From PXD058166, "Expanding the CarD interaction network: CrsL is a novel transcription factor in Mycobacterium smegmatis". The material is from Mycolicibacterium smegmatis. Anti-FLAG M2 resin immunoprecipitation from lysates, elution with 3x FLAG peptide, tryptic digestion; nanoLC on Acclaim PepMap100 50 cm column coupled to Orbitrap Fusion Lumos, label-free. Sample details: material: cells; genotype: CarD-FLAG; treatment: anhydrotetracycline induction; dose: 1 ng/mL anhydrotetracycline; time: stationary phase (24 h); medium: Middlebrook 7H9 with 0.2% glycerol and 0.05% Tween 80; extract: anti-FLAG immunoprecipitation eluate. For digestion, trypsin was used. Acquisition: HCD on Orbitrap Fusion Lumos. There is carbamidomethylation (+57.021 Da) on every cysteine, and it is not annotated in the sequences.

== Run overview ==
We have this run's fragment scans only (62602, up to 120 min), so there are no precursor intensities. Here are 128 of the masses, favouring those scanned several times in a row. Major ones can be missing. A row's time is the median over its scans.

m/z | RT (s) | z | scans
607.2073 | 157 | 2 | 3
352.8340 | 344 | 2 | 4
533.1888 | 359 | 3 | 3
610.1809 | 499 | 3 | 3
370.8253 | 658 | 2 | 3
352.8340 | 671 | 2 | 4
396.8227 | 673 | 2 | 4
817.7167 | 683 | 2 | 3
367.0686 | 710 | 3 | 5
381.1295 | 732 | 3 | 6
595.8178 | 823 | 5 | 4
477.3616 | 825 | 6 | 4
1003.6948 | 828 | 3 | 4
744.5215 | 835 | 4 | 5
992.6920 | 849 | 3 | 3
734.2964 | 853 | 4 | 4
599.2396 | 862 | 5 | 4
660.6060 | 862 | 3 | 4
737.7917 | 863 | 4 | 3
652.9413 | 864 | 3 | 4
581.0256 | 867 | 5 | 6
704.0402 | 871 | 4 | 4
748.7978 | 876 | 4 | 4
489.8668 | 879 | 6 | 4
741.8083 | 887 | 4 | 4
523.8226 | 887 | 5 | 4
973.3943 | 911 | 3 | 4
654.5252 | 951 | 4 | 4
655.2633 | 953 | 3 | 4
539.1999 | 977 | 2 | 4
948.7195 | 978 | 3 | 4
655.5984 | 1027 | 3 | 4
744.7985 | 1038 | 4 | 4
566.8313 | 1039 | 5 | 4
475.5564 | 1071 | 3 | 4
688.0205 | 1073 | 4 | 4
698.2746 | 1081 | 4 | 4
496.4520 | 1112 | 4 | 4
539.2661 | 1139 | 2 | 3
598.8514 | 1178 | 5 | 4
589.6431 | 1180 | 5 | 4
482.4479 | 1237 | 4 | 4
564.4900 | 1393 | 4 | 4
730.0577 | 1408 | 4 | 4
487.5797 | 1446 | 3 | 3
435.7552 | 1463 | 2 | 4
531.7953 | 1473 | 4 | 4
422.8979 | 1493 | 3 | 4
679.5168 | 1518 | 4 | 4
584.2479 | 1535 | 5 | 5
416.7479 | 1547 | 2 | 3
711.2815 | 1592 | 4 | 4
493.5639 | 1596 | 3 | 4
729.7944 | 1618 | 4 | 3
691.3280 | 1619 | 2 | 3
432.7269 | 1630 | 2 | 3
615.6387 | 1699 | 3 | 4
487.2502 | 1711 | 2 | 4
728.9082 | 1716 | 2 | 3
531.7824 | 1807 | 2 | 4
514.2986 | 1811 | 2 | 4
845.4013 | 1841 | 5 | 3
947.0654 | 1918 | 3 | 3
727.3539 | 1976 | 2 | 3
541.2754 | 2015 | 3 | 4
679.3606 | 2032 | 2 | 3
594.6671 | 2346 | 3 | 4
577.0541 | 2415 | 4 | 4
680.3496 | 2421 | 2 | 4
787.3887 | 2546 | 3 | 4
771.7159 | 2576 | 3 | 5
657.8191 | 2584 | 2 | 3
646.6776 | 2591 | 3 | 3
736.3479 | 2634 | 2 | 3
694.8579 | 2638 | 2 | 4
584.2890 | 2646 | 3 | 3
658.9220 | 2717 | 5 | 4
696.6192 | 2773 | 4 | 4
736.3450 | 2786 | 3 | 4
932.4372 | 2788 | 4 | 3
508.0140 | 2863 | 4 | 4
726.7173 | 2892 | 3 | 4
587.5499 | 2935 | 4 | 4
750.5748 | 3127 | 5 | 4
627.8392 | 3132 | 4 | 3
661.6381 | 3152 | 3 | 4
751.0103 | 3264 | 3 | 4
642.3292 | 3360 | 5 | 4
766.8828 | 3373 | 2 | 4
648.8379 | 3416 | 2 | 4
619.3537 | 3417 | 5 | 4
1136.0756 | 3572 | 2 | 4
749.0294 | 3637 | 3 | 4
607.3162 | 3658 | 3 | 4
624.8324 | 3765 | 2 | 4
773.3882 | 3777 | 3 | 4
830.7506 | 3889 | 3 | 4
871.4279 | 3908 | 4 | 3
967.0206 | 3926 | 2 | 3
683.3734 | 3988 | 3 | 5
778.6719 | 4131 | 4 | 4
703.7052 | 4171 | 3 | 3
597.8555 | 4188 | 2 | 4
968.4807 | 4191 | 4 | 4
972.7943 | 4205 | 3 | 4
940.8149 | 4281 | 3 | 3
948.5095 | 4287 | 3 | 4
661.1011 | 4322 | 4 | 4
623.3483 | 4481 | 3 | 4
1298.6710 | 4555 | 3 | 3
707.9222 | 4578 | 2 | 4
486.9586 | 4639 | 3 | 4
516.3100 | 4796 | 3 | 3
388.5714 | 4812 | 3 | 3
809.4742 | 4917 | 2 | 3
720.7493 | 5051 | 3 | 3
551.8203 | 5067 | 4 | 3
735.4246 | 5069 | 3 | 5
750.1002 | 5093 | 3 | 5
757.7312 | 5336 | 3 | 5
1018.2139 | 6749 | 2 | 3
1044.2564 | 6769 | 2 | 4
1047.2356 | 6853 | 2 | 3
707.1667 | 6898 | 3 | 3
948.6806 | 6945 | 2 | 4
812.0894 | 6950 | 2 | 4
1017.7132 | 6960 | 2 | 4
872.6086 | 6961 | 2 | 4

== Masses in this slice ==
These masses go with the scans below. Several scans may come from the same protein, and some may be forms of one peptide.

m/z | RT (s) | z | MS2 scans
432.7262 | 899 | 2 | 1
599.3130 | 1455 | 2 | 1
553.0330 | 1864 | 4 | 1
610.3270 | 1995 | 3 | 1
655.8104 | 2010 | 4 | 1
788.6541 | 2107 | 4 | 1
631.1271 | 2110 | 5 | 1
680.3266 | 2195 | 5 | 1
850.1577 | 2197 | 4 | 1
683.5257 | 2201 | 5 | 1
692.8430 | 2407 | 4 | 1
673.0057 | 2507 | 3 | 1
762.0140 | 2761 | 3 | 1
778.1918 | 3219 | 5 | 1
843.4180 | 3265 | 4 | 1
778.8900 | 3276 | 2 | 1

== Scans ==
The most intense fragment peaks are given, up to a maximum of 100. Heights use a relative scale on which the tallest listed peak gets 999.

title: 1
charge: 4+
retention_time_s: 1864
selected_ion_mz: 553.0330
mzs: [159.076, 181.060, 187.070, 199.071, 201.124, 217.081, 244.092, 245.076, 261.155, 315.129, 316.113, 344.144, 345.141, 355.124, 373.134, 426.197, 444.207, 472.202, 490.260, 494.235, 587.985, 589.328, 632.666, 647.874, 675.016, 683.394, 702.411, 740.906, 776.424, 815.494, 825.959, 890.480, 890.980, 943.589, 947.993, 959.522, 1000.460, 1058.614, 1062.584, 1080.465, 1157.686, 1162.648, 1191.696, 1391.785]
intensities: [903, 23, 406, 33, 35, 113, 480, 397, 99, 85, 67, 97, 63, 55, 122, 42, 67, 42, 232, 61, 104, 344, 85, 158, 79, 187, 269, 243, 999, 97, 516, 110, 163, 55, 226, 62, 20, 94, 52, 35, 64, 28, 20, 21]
What it could be:
1. DAGADEVADAHVDKIIVTQNK: 99%
Source protein: Extracellular solute-binding protein, family protein 5, putative (MSMEG_0643, A0QQ65)
Fragment ions: 159.076 [a2]; 187.070 [b2]; 201.124 [internal VT]; 217.081 [internal DE-CO]; 244.092 [b3]; 245.076 [internal DE]; 261.155 [y2]; 315.129 [b4]; 316.113 [internal ADE]; 344.144 [internal DEV]; 373.134 [internal GADE]; 490.260 [y4]; 589.328 [y5]; 647.874 [y11(2+)]; 675.016 [y19(3+)]; 683.394 [y12(2+)]; 702.411 [y6]; 740.906 [y13(2+)]; 776.424 [y14(2+)]; 815.494 [y7]; 825.959 [y15(2+)]; 890.480 [y16(2+)]; 890.980 [y16(2+) iso1]; 943.589 [y8]; 947.993 [y17(2+)]; 1058.614 [y9]; 1157.686 [y10]

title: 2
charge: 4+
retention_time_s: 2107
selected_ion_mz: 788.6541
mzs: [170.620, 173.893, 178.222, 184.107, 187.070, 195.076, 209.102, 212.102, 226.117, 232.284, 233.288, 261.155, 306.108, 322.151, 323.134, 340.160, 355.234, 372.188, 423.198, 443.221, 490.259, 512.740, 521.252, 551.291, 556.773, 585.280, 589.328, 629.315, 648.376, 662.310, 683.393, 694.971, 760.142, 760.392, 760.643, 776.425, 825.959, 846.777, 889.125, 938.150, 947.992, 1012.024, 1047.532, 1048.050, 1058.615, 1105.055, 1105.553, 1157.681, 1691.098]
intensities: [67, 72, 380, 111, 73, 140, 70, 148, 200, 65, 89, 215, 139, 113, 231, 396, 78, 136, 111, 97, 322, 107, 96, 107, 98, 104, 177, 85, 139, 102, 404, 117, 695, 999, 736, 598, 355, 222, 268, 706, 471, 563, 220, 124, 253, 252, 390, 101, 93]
Relative to scan 1, the neutral mass is about 942.48 Da heavier. Recurring here: that scan's y4, y5, y9, y10, y12(2+), y14(2+), y15(2+) and y17(2+).
What it could be:
1. NPQFQTVKDAGADEVADAHVDKIIVTQNK: 99%
Source protein: Extracellular solute-binding protein, family protein 5, putative (MSMEG_0643, A0QQ65)
Fragment ions: 184.107 [a2]; 187.070 [internal DA]; 195.076 [b2-NH3]; 209.102 [internal AH]; 212.102 [b2]; 226.117 [internal PQ]; 261.155 [y2]; 322.151 [b3-H2O]; 323.134 [b3-NH3]; 340.160 [b3]; 372.188 [y3-NH3]; 423.198 [internal DAHV]; 443.221 [internal VTQN]; 490.259 [y4]; 521.252 [b9-NH3(2+)]; 556.773 [b10-NH3(2+)]; 585.280 [b11-NH3(2+)]; 589.328 [y5]; 629.315 [b12(2+)]; 683.393 [y12(2+)]; 760.142 [y28(4+)]; 760.392 [y28(4+) iso1]; 760.643 [y28(4+) iso2]; 776.425 [y14(2+)]; 825.959 [y15(2+)]; 889.125 [y25(3+)]; 938.150 [y26(3+)]; 947.992 [y17(2+)]; 1012.024 [y19(2+)]; 1047.532 [y20(2+)]; 1058.615 [y9]; 1105.055 [y21(2+)]; 1105.553 [y21(2+) iso1]; 1157.681 [y10]

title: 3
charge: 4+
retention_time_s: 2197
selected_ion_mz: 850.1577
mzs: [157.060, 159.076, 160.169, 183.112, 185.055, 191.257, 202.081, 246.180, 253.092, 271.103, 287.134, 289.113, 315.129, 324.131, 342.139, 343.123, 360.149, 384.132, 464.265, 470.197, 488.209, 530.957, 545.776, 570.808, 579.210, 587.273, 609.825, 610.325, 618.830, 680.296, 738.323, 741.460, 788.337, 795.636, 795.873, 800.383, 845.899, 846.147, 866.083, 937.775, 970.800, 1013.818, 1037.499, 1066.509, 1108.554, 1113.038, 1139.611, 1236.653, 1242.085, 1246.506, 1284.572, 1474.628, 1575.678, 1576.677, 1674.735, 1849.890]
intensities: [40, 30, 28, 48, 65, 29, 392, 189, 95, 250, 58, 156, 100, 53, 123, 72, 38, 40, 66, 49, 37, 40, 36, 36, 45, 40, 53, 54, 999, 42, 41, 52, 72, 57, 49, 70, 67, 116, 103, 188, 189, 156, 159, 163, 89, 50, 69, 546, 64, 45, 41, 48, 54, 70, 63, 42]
What it could be:
1. SNSAQVTDIEQNKTDFMHDPPDADRLPEVK: 90%
Source protein: Extracellular solute-binding protein, family protein 5, putative (MSMEG_0643, A0QQ65)
Fragment ions: 159.076 [internal SA]; 185.055 [b2-NH3]; 202.081 [b2]; 246.180 [y2]; 253.092 [internal HD]; 271.103 [b3-H2O]; 287.134 [internal SAQ]; 289.113 [b3]; 342.139 [b4-H2O]; 343.123 [b4-NH3]; 360.149 [b4]; 384.132 [internal MHD]; 464.265 [y8(2+)]; 470.197 [b5-H2O]; 488.209 [b5]; 587.273 [b6]; 609.825 [y11-H2O(2+)]; 610.325 [y11-H2O(2+) iso1]; 618.830 [y11(2+)]; 741.460 [y6]; 845.899 [parent-NH3(4+)]; 846.147 [parent-NH3(4+) iso1]; 937.775 [y24(3+)]; 970.800 [y25(3+)]; 1113.038 [y19(2+)]; 1139.611 [y10]; 1236.653 [y11]

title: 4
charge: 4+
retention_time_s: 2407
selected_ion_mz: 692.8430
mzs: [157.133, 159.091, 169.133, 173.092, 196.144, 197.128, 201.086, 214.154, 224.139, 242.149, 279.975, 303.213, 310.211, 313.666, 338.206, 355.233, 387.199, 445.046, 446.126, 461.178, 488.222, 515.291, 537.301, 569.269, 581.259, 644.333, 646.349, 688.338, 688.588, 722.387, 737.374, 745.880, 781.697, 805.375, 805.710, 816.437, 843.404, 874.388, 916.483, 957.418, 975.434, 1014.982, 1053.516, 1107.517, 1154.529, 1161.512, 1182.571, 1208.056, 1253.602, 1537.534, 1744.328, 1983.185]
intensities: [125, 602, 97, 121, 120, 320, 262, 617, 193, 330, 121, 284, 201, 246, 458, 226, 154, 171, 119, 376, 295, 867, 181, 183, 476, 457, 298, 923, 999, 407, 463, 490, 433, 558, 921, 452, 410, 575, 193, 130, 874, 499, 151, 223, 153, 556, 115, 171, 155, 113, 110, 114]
What it could be:
1. QLIAEANPADRDITVWTDDEPDRK: 90%
Source protein: Extracellular solute-binding protein, family protein 5, putative (MSMEG_0643, A0QQ65)
Fragment ions: 159.091 [imm W]; 173.092 [internal AE-CO]; 201.086 [internal AE]; 214.154 [a2]; 224.139 [b2-H2O]; 242.149 [b2]; 303.213 [y2]; 313.666 [y5-H2O(2+)]; 338.206 [b3-NH3]; 355.233 [b3]; 387.199 [internal TVW]; 488.222 [y8(2+)]; 515.291 [y4]; 537.301 [b5-H2O]; 581.259 [y9(2+)]; 644.333 [y5]; 688.338 [parent-H2O(4+)]; 688.588 [parent-NH3(4+)]; 722.387 [b7-H2O]; 745.880 [b14-H2O(2+)]; 781.697 [y20(3+)]; 805.375 [y21(3+)]; 805.710 [y21(3+) iso1]; 874.388 [y7]; 957.418 [y8-H2O]; 975.434 [y8]; 1014.982 [y17(2+)]; 1107.517 [y19(2+)]; 1161.512 [y9]

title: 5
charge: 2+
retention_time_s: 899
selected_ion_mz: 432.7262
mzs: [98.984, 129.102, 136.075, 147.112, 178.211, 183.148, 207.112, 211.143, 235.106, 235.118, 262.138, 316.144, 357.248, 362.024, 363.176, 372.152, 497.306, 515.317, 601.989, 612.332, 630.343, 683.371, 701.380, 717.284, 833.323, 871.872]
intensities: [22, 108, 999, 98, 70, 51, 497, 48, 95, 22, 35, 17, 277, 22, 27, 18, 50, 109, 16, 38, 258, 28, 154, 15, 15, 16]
What it could be:
1. YADGTPIK: 99%
Source protein: Extracellular solute-binding protein, family protein 5, putative (MSMEG_0643, A0QQ65)
Fragment ions: 129.102 [y1-H2O]; 136.075 [imm Y]; 147.112 [y1]; 183.148 [internal PI-CO]; 207.112 [a2]; 211.143 [internal PI]; 235.106 [b2]; 357.248 [y3]; 497.306 [y5-H2O]; 515.317 [y5]; 612.332 [y6-H2O]; 630.343 [y6]; 683.371 [y7-H2O]; 701.380 [y7]

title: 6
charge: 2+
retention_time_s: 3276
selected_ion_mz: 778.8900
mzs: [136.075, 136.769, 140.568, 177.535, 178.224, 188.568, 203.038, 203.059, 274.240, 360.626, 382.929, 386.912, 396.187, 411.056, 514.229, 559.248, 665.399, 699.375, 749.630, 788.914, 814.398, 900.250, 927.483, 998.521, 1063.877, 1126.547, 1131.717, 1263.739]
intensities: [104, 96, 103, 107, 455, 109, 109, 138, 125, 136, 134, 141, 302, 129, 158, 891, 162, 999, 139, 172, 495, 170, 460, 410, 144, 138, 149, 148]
What it could be:
1. [Gln->pyro-Glu]-QAVNYAIDPEALNR: 90%
Source protein: Extracellular solute-binding protein, family protein 5, putative (MSMEG_0643, A0QQ65)
Fragment ions: 136.075 [imm Y]; 396.187 [b4]; 559.248 [b5]; 699.375 [y6]; 814.398 [y7]; 927.483 [y8]; 998.521 [y9]

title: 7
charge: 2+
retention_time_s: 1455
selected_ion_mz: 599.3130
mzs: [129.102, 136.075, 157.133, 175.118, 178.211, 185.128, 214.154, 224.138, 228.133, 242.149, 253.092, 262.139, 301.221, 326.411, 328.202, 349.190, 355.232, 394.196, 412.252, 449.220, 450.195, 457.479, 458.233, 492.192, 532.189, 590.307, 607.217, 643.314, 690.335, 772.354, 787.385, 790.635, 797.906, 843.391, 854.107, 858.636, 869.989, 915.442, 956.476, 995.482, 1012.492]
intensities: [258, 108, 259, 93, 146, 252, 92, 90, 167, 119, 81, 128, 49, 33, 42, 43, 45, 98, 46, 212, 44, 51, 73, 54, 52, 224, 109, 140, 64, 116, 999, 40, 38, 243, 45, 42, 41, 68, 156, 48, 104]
What it could be:
1. QLIAEANPADR: 99%
Source protein: Extracellular solute-binding protein, family protein 5, putative (MSMEG_0643, A0QQ65)
Fragment ions: 175.118 [y1]; 214.154 [a2]; 224.138 [b2-H2O]; 242.149 [b2]; 355.232 [b3]; 458.233 [y4]; 590.307 [parent-H2O(2+)]; 643.314 [y6]; 772.354 [y7]; 843.391 [y8]; 956.476 [y9]
Probably co-isolated: IAVQPGGCAGLR (2+, m/z 599.82): 185.128 [b2]; 412.252 [b4]; 690.335 [y7]; 787.385 [y8]; 915.442 [y9]

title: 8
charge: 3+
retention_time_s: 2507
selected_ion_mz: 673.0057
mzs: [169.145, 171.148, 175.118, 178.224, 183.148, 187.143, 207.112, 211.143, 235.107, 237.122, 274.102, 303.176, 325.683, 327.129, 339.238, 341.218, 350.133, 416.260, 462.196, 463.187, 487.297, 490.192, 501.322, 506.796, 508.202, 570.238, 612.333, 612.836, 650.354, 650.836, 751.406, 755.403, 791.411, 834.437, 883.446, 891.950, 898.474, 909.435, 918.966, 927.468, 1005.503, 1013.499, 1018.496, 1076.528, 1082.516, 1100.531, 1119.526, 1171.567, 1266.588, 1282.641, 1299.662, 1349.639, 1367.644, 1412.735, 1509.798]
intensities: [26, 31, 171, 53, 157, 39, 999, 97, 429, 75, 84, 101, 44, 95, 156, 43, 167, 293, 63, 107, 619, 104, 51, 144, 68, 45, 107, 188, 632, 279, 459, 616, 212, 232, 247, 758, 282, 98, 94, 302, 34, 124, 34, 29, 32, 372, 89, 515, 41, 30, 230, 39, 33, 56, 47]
Compared with scan 5, the neutral mass is about 1152.56 Da heavier. The peaks in common include scan 5's b2. Shifted by that mass: that scan's y1 to 1299.662 (y11 here), y3 to 1509.798 (y13 here).
What it could be:
1. YADGTPIKASDFTYAIQR: 99%
Source protein: Extracellular solute-binding protein, family protein 5, putative (MSMEG_0643, A0QQ65)
Fragment ions: 175.118 [y1]; 183.148 [internal PI-CO]; 207.112 [a2]; 211.143 [internal PI]; 235.107 [b2]; 274.102 [internal DGT]; 303.176 [y2]; 325.683 [y5(2+)]; 339.238 [internal PIK]; 350.133 [b3]; 416.260 [y3]; 487.297 [y4]; 490.192 [b5-H2O]; 508.202 [b5]; 612.333 [internal PIKASD]; 650.354 [y5]; 751.406 [y6]; 755.403 [y13(2+)]; 834.437 [y15(2+)]; 891.950 [y16(2+)]; 898.474 [y7]; 927.468 [y17(2+)]; 1013.499 [y8]; 1082.516 [y9-H2O]; 1100.531 [y9]; 1119.526 [b11]; 1171.567 [y10]; 1266.588 [b12]; 1282.641 [y11-NH3]; 1299.662 [y11]; 1349.639 [b13-H2O]; 1367.644 [b13]; 1412.735 [y12]; 1509.798 [y13]

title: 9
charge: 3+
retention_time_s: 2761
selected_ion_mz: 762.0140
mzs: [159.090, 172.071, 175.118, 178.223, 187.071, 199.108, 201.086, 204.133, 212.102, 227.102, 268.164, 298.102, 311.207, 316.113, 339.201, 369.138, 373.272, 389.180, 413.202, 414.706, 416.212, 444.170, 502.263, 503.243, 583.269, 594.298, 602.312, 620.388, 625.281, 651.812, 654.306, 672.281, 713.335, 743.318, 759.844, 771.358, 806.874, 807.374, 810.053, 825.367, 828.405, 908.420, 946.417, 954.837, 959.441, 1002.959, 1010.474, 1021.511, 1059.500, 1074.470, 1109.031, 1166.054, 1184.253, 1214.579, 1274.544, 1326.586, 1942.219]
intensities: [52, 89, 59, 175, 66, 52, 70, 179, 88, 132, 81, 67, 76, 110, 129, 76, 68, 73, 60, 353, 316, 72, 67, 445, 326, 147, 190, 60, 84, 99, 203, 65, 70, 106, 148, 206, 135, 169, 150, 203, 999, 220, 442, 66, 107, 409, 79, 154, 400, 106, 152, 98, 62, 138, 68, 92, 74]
What it could be:
1. GEEGAEVAPGLAEDMPEVSPDGK: 99%
Source protein: Extracellular solute-binding protein, family protein 5, putative (MSMEG_0643, A0QQ65)
Fragment ions: 187.071 [b2]; 199.108 [internal PE-CO]; 201.086 [internal AE]; 204.133 [y2]; 227.102 [internal PE]; 268.164 [internal VAP]; 298.102 [b3-H2O]; 316.113 [b3]; 339.201 [internal APGL]; 413.202 [internal PEVS]; 414.706 [y8(2+)]; 416.212 [y4]; 444.170 [b5]; 503.243 [y5]; 583.269 [internal PGLAED]; 602.312 [y6]; 625.281 [internal PEVSPD]; 672.281 [b7]; 743.318 [b8]; 771.358 [y15(2+)]; 806.874 [y16(2+)]; 807.374 [y16(2+) iso1]; 828.405 [y8]; 959.441 [y9]; 1010.474 [b11]; 1074.470 [y10]; 1274.544 [y12]

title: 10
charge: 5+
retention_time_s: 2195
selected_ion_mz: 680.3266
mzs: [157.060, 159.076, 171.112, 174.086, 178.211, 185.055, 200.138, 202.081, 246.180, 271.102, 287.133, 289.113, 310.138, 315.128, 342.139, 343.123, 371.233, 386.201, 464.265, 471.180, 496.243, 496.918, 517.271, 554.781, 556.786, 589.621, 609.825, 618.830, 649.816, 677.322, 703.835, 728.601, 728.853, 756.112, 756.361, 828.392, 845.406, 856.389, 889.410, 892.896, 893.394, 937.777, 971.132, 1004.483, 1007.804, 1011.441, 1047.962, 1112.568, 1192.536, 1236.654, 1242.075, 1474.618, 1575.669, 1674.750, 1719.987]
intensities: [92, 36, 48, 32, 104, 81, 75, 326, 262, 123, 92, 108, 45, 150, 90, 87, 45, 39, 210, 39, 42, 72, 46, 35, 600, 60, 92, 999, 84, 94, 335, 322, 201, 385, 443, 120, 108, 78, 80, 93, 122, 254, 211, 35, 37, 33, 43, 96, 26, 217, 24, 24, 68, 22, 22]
Same neutral mass as scan 3, in a different charge state and at about the same time. Recurring here: that scan's b2, b3, y2, y8(2+), y11, y11(2+) and y24(3+).
What it could be:
1. SNSAQVTDIEQNKTDFMHDPPDADRLPEVK: 90%
Source protein: Extracellular solute-binding protein, family protein 5, putative (MSMEG_0643, A0QQ65)
Fragment ions: 159.076 [internal SA]; 174.086 [a2]; 185.055 [b2-NH3]; 202.081 [b2]; 246.180 [y2]; 271.102 [b3-H2O]; 287.133 [internal SAQ]; 289.113 [b3]; 310.138 [internal DPP]; 342.139 [b4-H2O]; 343.123 [b4-NH3]; 371.233 [y6(2+)]; 386.201 [internal SAQV]; 464.265 [y8(2+)]; 471.180 [b5-NH3]; 496.918 [y13(3+)]; 589.621 [y15(3+)]; 609.825 [y11-H2O(2+)]; 618.830 [y11(2+)]; 937.777 [y24(3+)]; 1236.654 [y11]

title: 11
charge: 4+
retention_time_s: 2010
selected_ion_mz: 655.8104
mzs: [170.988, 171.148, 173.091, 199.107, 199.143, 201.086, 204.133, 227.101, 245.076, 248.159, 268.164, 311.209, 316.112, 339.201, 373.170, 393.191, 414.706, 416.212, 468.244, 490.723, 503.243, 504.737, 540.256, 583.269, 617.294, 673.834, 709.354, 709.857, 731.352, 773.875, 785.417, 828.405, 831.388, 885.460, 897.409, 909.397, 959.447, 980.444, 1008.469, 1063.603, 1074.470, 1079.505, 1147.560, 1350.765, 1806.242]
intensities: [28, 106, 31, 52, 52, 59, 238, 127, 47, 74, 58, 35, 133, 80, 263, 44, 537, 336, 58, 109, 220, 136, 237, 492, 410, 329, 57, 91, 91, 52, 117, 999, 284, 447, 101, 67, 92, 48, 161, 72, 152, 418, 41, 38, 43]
Relative to scan 9, this peptide measures about 336.19 Da heavier. Shared peaks include that scan's y2, y4, y5, y8, y8(2+), y9 and y10. Shifted by that mass: that scan's b7 to 1008.469 (b10 here), b8 to 1079.505 (b11 here).
What it could be:
1. HAKGEEGAEVAPGLAEDMPEVSPDGK: 99%
Source protein: Extracellular solute-binding protein, family protein 5, putative (MSMEG_0643, A0QQ65)
Fragment ions: 173.091 [internal AE-CO]; 199.107 [internal PE-CO]; 201.086 [internal AE]; 204.133 [y2]; 227.101 [internal PE]; 245.076 [internal ED]; 268.164 [internal VAP]; 316.112 [internal GEE]; 339.201 [internal APGL]; 414.706 [y8(2+)]; 416.212 [y4]; 468.244 [internal PGLAE]; 503.243 [y5]; 504.737 [b10(2+)]; 540.256 [b11(2+)]; 583.269 [internal PGLAED]; 617.294 [b13(2+)]; 673.834 [b14(2+)]; 709.354 [b15(2+)]; 709.857 [b15(2+) iso1]; 731.352 [y7]; 773.875 [b16(2+)]; 828.405 [y8]; 831.388 [b17(2+)]; 909.397 [b9]; 959.447 [y9]; 1008.469 [b10]; 1074.470 [y10]; 1079.505 [b11]

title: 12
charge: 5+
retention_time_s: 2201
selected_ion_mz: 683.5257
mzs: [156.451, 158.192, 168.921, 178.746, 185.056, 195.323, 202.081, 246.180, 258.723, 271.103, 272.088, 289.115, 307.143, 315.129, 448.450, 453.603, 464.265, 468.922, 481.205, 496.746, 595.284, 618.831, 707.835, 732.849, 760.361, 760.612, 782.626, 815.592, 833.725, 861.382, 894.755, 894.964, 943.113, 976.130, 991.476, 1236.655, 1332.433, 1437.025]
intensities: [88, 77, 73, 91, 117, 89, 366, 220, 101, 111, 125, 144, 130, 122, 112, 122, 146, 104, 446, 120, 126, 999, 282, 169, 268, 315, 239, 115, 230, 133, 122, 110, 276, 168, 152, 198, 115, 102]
Compared with scan 3, the neutral mass is about 15.99 Da heavier. Shared peaks include scan 3's b2, b3, y2, y8(2+), y11 and y11(2+). Shifted by that mass, divided by the ion's charge: that scan's y24(3+) to 943.113, y25(3+) to 976.130.
What it could be:
1. SNSAQVTDIEQNKTDFM[Oxidation]HDPPDADRLPEVK: 60%
Source protein: Extracellular solute-binding protein, family protein 5, putative (MSMEG_0643, A0QQ65), if the peptide is right
Fragment ions: 185.056 [b2-NH3]; 202.081 [b2]; 246.180 [y2]; 271.103 [b3-H2O]; 272.088 [b3-NH3]; 289.115 [b3]; 464.265 [y8(2+)]; 618.831 [y11(2+)]; 943.113 [y24(3+)]; 976.130 [y25(3+)]; 1236.655 [y11]

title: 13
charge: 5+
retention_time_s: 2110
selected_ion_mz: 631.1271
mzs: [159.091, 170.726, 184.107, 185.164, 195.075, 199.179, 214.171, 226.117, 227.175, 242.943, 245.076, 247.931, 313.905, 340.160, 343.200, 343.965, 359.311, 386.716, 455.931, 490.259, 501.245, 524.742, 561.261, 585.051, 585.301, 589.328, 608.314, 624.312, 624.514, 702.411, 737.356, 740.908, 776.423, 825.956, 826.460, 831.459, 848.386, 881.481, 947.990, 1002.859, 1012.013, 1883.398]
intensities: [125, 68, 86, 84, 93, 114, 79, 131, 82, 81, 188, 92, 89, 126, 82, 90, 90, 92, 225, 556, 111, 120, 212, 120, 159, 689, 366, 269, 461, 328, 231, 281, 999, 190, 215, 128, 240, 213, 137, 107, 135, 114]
The same neutral mass as scan 2, at another charge and at about the same time. Recurring here: scan 2's b3, y4, y5, y14(2+), y15(2+), y17(2+) and y19(2+).
What it could be:
1. NPQFQTVKDAGADEVADAHVDKIIVTQNK: 90%
Source protein: Extracellular solute-binding protein, family protein 5, putative (MSMEG_0643, A0QQ65)
Fragment ions: 184.107 [a2]; 195.075 [b2-NH3]; 199.179 [internal II-CO]; 226.117 [internal PQ]; 227.175 [internal II]; 245.076 [internal DE]; 340.160 [b3]; 455.931 [y12(3+)]; 490.259 [y4]; 501.245 [internal PQFQ]; 589.328 [y5]; 608.314 [y28(5+)]; 702.411 [y6]; 740.908 [y13(2+)]; 776.423 [y14(2+)]; 825.956 [y15(2+)]; 826.460 [y15(2+) iso1]; 881.481 [y16-H2O(2+)]; 947.990 [y17(2+)]; 1012.013 [y19(2+)]

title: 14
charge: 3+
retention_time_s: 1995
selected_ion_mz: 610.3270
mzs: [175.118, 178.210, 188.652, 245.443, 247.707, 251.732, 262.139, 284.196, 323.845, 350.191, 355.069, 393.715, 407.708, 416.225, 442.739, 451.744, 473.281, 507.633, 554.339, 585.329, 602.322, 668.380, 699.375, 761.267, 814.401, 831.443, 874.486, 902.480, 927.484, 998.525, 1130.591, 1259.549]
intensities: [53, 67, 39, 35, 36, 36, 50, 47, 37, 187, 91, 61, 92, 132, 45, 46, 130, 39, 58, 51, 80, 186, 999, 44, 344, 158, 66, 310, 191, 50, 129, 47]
Compared with scan 6, the neutral mass is about 272.19 Da heavier. The peaks in common include scan 6's y6, y7, y8 and y9. Shifted by that mass: scan 6's b4 to 668.380 (b6 here), b5 to 831.443 (b7 here).
What it could be:
1. VRQAVNYAIDPEALNR: 99%
Source protein: Extracellular solute-binding protein, family protein 5, putative (MSMEG_0643, A0QQ65)
Fragment ions: 175.118 [y1]; 350.191 [y6(2+)]; 407.708 [y7(2+)]; 416.225 [b7(2+)]; 442.739 [b8-H2O(2+)]; 451.744 [b8(2+)]; 473.281 [y4]; 554.339 [b5]; 602.322 [y5]; 668.380 [b6]; 699.375 [y6]; 814.401 [y7]; 831.443 [b7]; 874.486 [a8]; 902.480 [b8]; 927.484 [y8]; 998.525 [y9]; 1130.591 [b10]

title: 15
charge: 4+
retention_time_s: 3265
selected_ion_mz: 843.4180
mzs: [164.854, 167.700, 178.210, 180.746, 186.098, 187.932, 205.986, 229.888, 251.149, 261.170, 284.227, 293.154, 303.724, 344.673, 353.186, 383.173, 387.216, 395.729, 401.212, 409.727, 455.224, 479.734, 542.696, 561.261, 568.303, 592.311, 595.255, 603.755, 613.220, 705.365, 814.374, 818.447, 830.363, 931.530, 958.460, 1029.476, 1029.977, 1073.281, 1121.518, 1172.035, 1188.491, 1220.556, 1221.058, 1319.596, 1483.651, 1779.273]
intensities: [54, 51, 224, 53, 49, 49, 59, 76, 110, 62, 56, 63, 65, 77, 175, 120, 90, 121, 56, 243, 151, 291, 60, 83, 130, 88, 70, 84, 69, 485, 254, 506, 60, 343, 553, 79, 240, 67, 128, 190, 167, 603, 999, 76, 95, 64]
What it could be:
1. LHPTQQILPPGMPGYEEFTLYPGPDMDKAK: 90%
Source protein: Extracellular solute-binding protein, family protein 5, putative (MSMEG_0643, A0QQ65)
Fragment ions: 251.149 [b2]; 344.673 [b6-NH3(2+)]; 353.186 [b6(2+)]; 383.173 [internal PPGM]; 401.212 [b7-NH3(2+)]; 409.727 [b7(2+)]; 455.224 [internal PTQQ]; 479.734 [y9(2+)]; 561.261 [y10(2+)]; 568.303 [internal PTQQI]; 592.311 [y5]; 705.365 [b6]; 818.447 [b7]; 931.530 [b8]; 958.460 [y9]; 1029.476 [y18(2+)]; 1121.518 [y10]; 1172.035 [y21(2+)]; 1220.556 [y22(2+)]; 1221.058 [y22(2+) iso1]

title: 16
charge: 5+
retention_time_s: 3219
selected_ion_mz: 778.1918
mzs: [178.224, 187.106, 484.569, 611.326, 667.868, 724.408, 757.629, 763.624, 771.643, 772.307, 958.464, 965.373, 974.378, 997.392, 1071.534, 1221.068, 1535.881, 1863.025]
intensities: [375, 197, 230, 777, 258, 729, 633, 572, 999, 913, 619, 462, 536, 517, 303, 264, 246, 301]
Compared with scan 15, this peptide measures about 516.28 Da heavier. Shared peaks include that scan's y9. Moved by the same mass, divided by the ion's charge: scan 15's b6(2+) to 611.326 (b11(2+) here), b7(2+) to 667.868 (b12(2+) here).
What it could be:
1. VFGGRLHPTQQILPPGMPGYEEFTLYPGPDMDKAK: 60%
Source protein: Extracellular solute-binding protein, family protein 5, putative (MSMEG_0643, A0QQ65), if the peptide is right
Fragment ions: 611.326 [b11(2+)]; 667.868 [b12(2+)]; 724.408 [b13(2+)]; 958.464 [y9]

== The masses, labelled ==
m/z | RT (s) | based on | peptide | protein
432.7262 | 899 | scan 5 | YADGTPIK | Extracellular solute-binding protein, family protein 5, putative (A0QQ65)
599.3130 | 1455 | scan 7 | QLIAEANPADR | Extracellular solute-binding protein, family protein 5, putative (A0QQ65)
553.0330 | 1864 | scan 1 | DAGADEVADAHVDKIIVTQNK | Extracellular solute-binding protein, family protein 5, putative (A0QQ65)
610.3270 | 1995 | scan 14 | VRQAVNYAIDPEALNR | Extracellular solute-binding protein, family protein 5, putative (A0QQ65)
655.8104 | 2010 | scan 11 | HAKGEEGAEVAPGLAEDMPEVSPDGK | Extracellular solute-binding protein, family protein 5, putative (A0QQ65)
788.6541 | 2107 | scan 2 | NPQFQTVKDAGADEVADAHVDKIIVTQNK | Extracellular solute-binding protein, family protein 5, putative (A0QQ65)
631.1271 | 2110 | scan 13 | NPQFQTVKDAGADEVADAHVDKIIVTQNK | Extracellular solute-binding protein, family protein 5, putative (A0QQ65)
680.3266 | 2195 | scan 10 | SNSAQVTDIEQNKTDFMHDPPDADRLPEVK | Extracellular solute-binding protein, family protein 5, putative (A0QQ65)
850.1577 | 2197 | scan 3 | SNSAQVTDIEQNKTDFMHDPPDADRLPEVK | Extracellular solute-binding protein, family protein 5, putative (A0QQ65)
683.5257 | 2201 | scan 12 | SNSAQVTDIEQNKTDFM[Oxidation]HDPPDADRLPEVK (uncertain) | Extracellular solute-binding protein, family protein 5, putative (A0QQ65), if the peptide is right
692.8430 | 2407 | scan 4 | QLIAEANPADRDITVWTDDEPDRK | Extracellular solute-binding protein, family protein 5, putative (A0QQ65)
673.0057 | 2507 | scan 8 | YADGTPIKASDFTYAIQR | Extracellular solute-binding protein, family protein 5, putative (A0QQ65)
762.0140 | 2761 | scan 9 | GEEGAEVAPGLAEDMPEVSPDGK | Extracellular solute-binding protein, family protein 5, putative (A0QQ65)
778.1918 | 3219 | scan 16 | VFGGRLHPTQQILPPGMPGYEEFTLYPGPDMDKAK (uncertain) | Extracellular solute-binding protein, family protein 5, putative (A0QQ65), if the peptide is right
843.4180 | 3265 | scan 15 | LHPTQQILPPGMPGYEEFTLYPGPDMDKAK | Extracellular solute-binding protein, family protein 5, putative (A0QQ65)
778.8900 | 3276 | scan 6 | [Gln->pyro-Glu]-QAVNYAIDPEALNR | Extracellular solute-binding protein, family protein 5, putative (A0QQ65)

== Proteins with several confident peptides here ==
- Scans 1, 2, 3, 4, 5, 6, 7, 8, 9, 10, 11, 13, 14 and 15: 12 peptides of Extracellular solute-binding protein, family protein 5, putative (MSMEG_0643, A0QQ65). These scans cover residues 80-105, 117-134, 235-293, 325-340 and 346-399 of its 551 residues. Scans 12 and 16 may belong here too.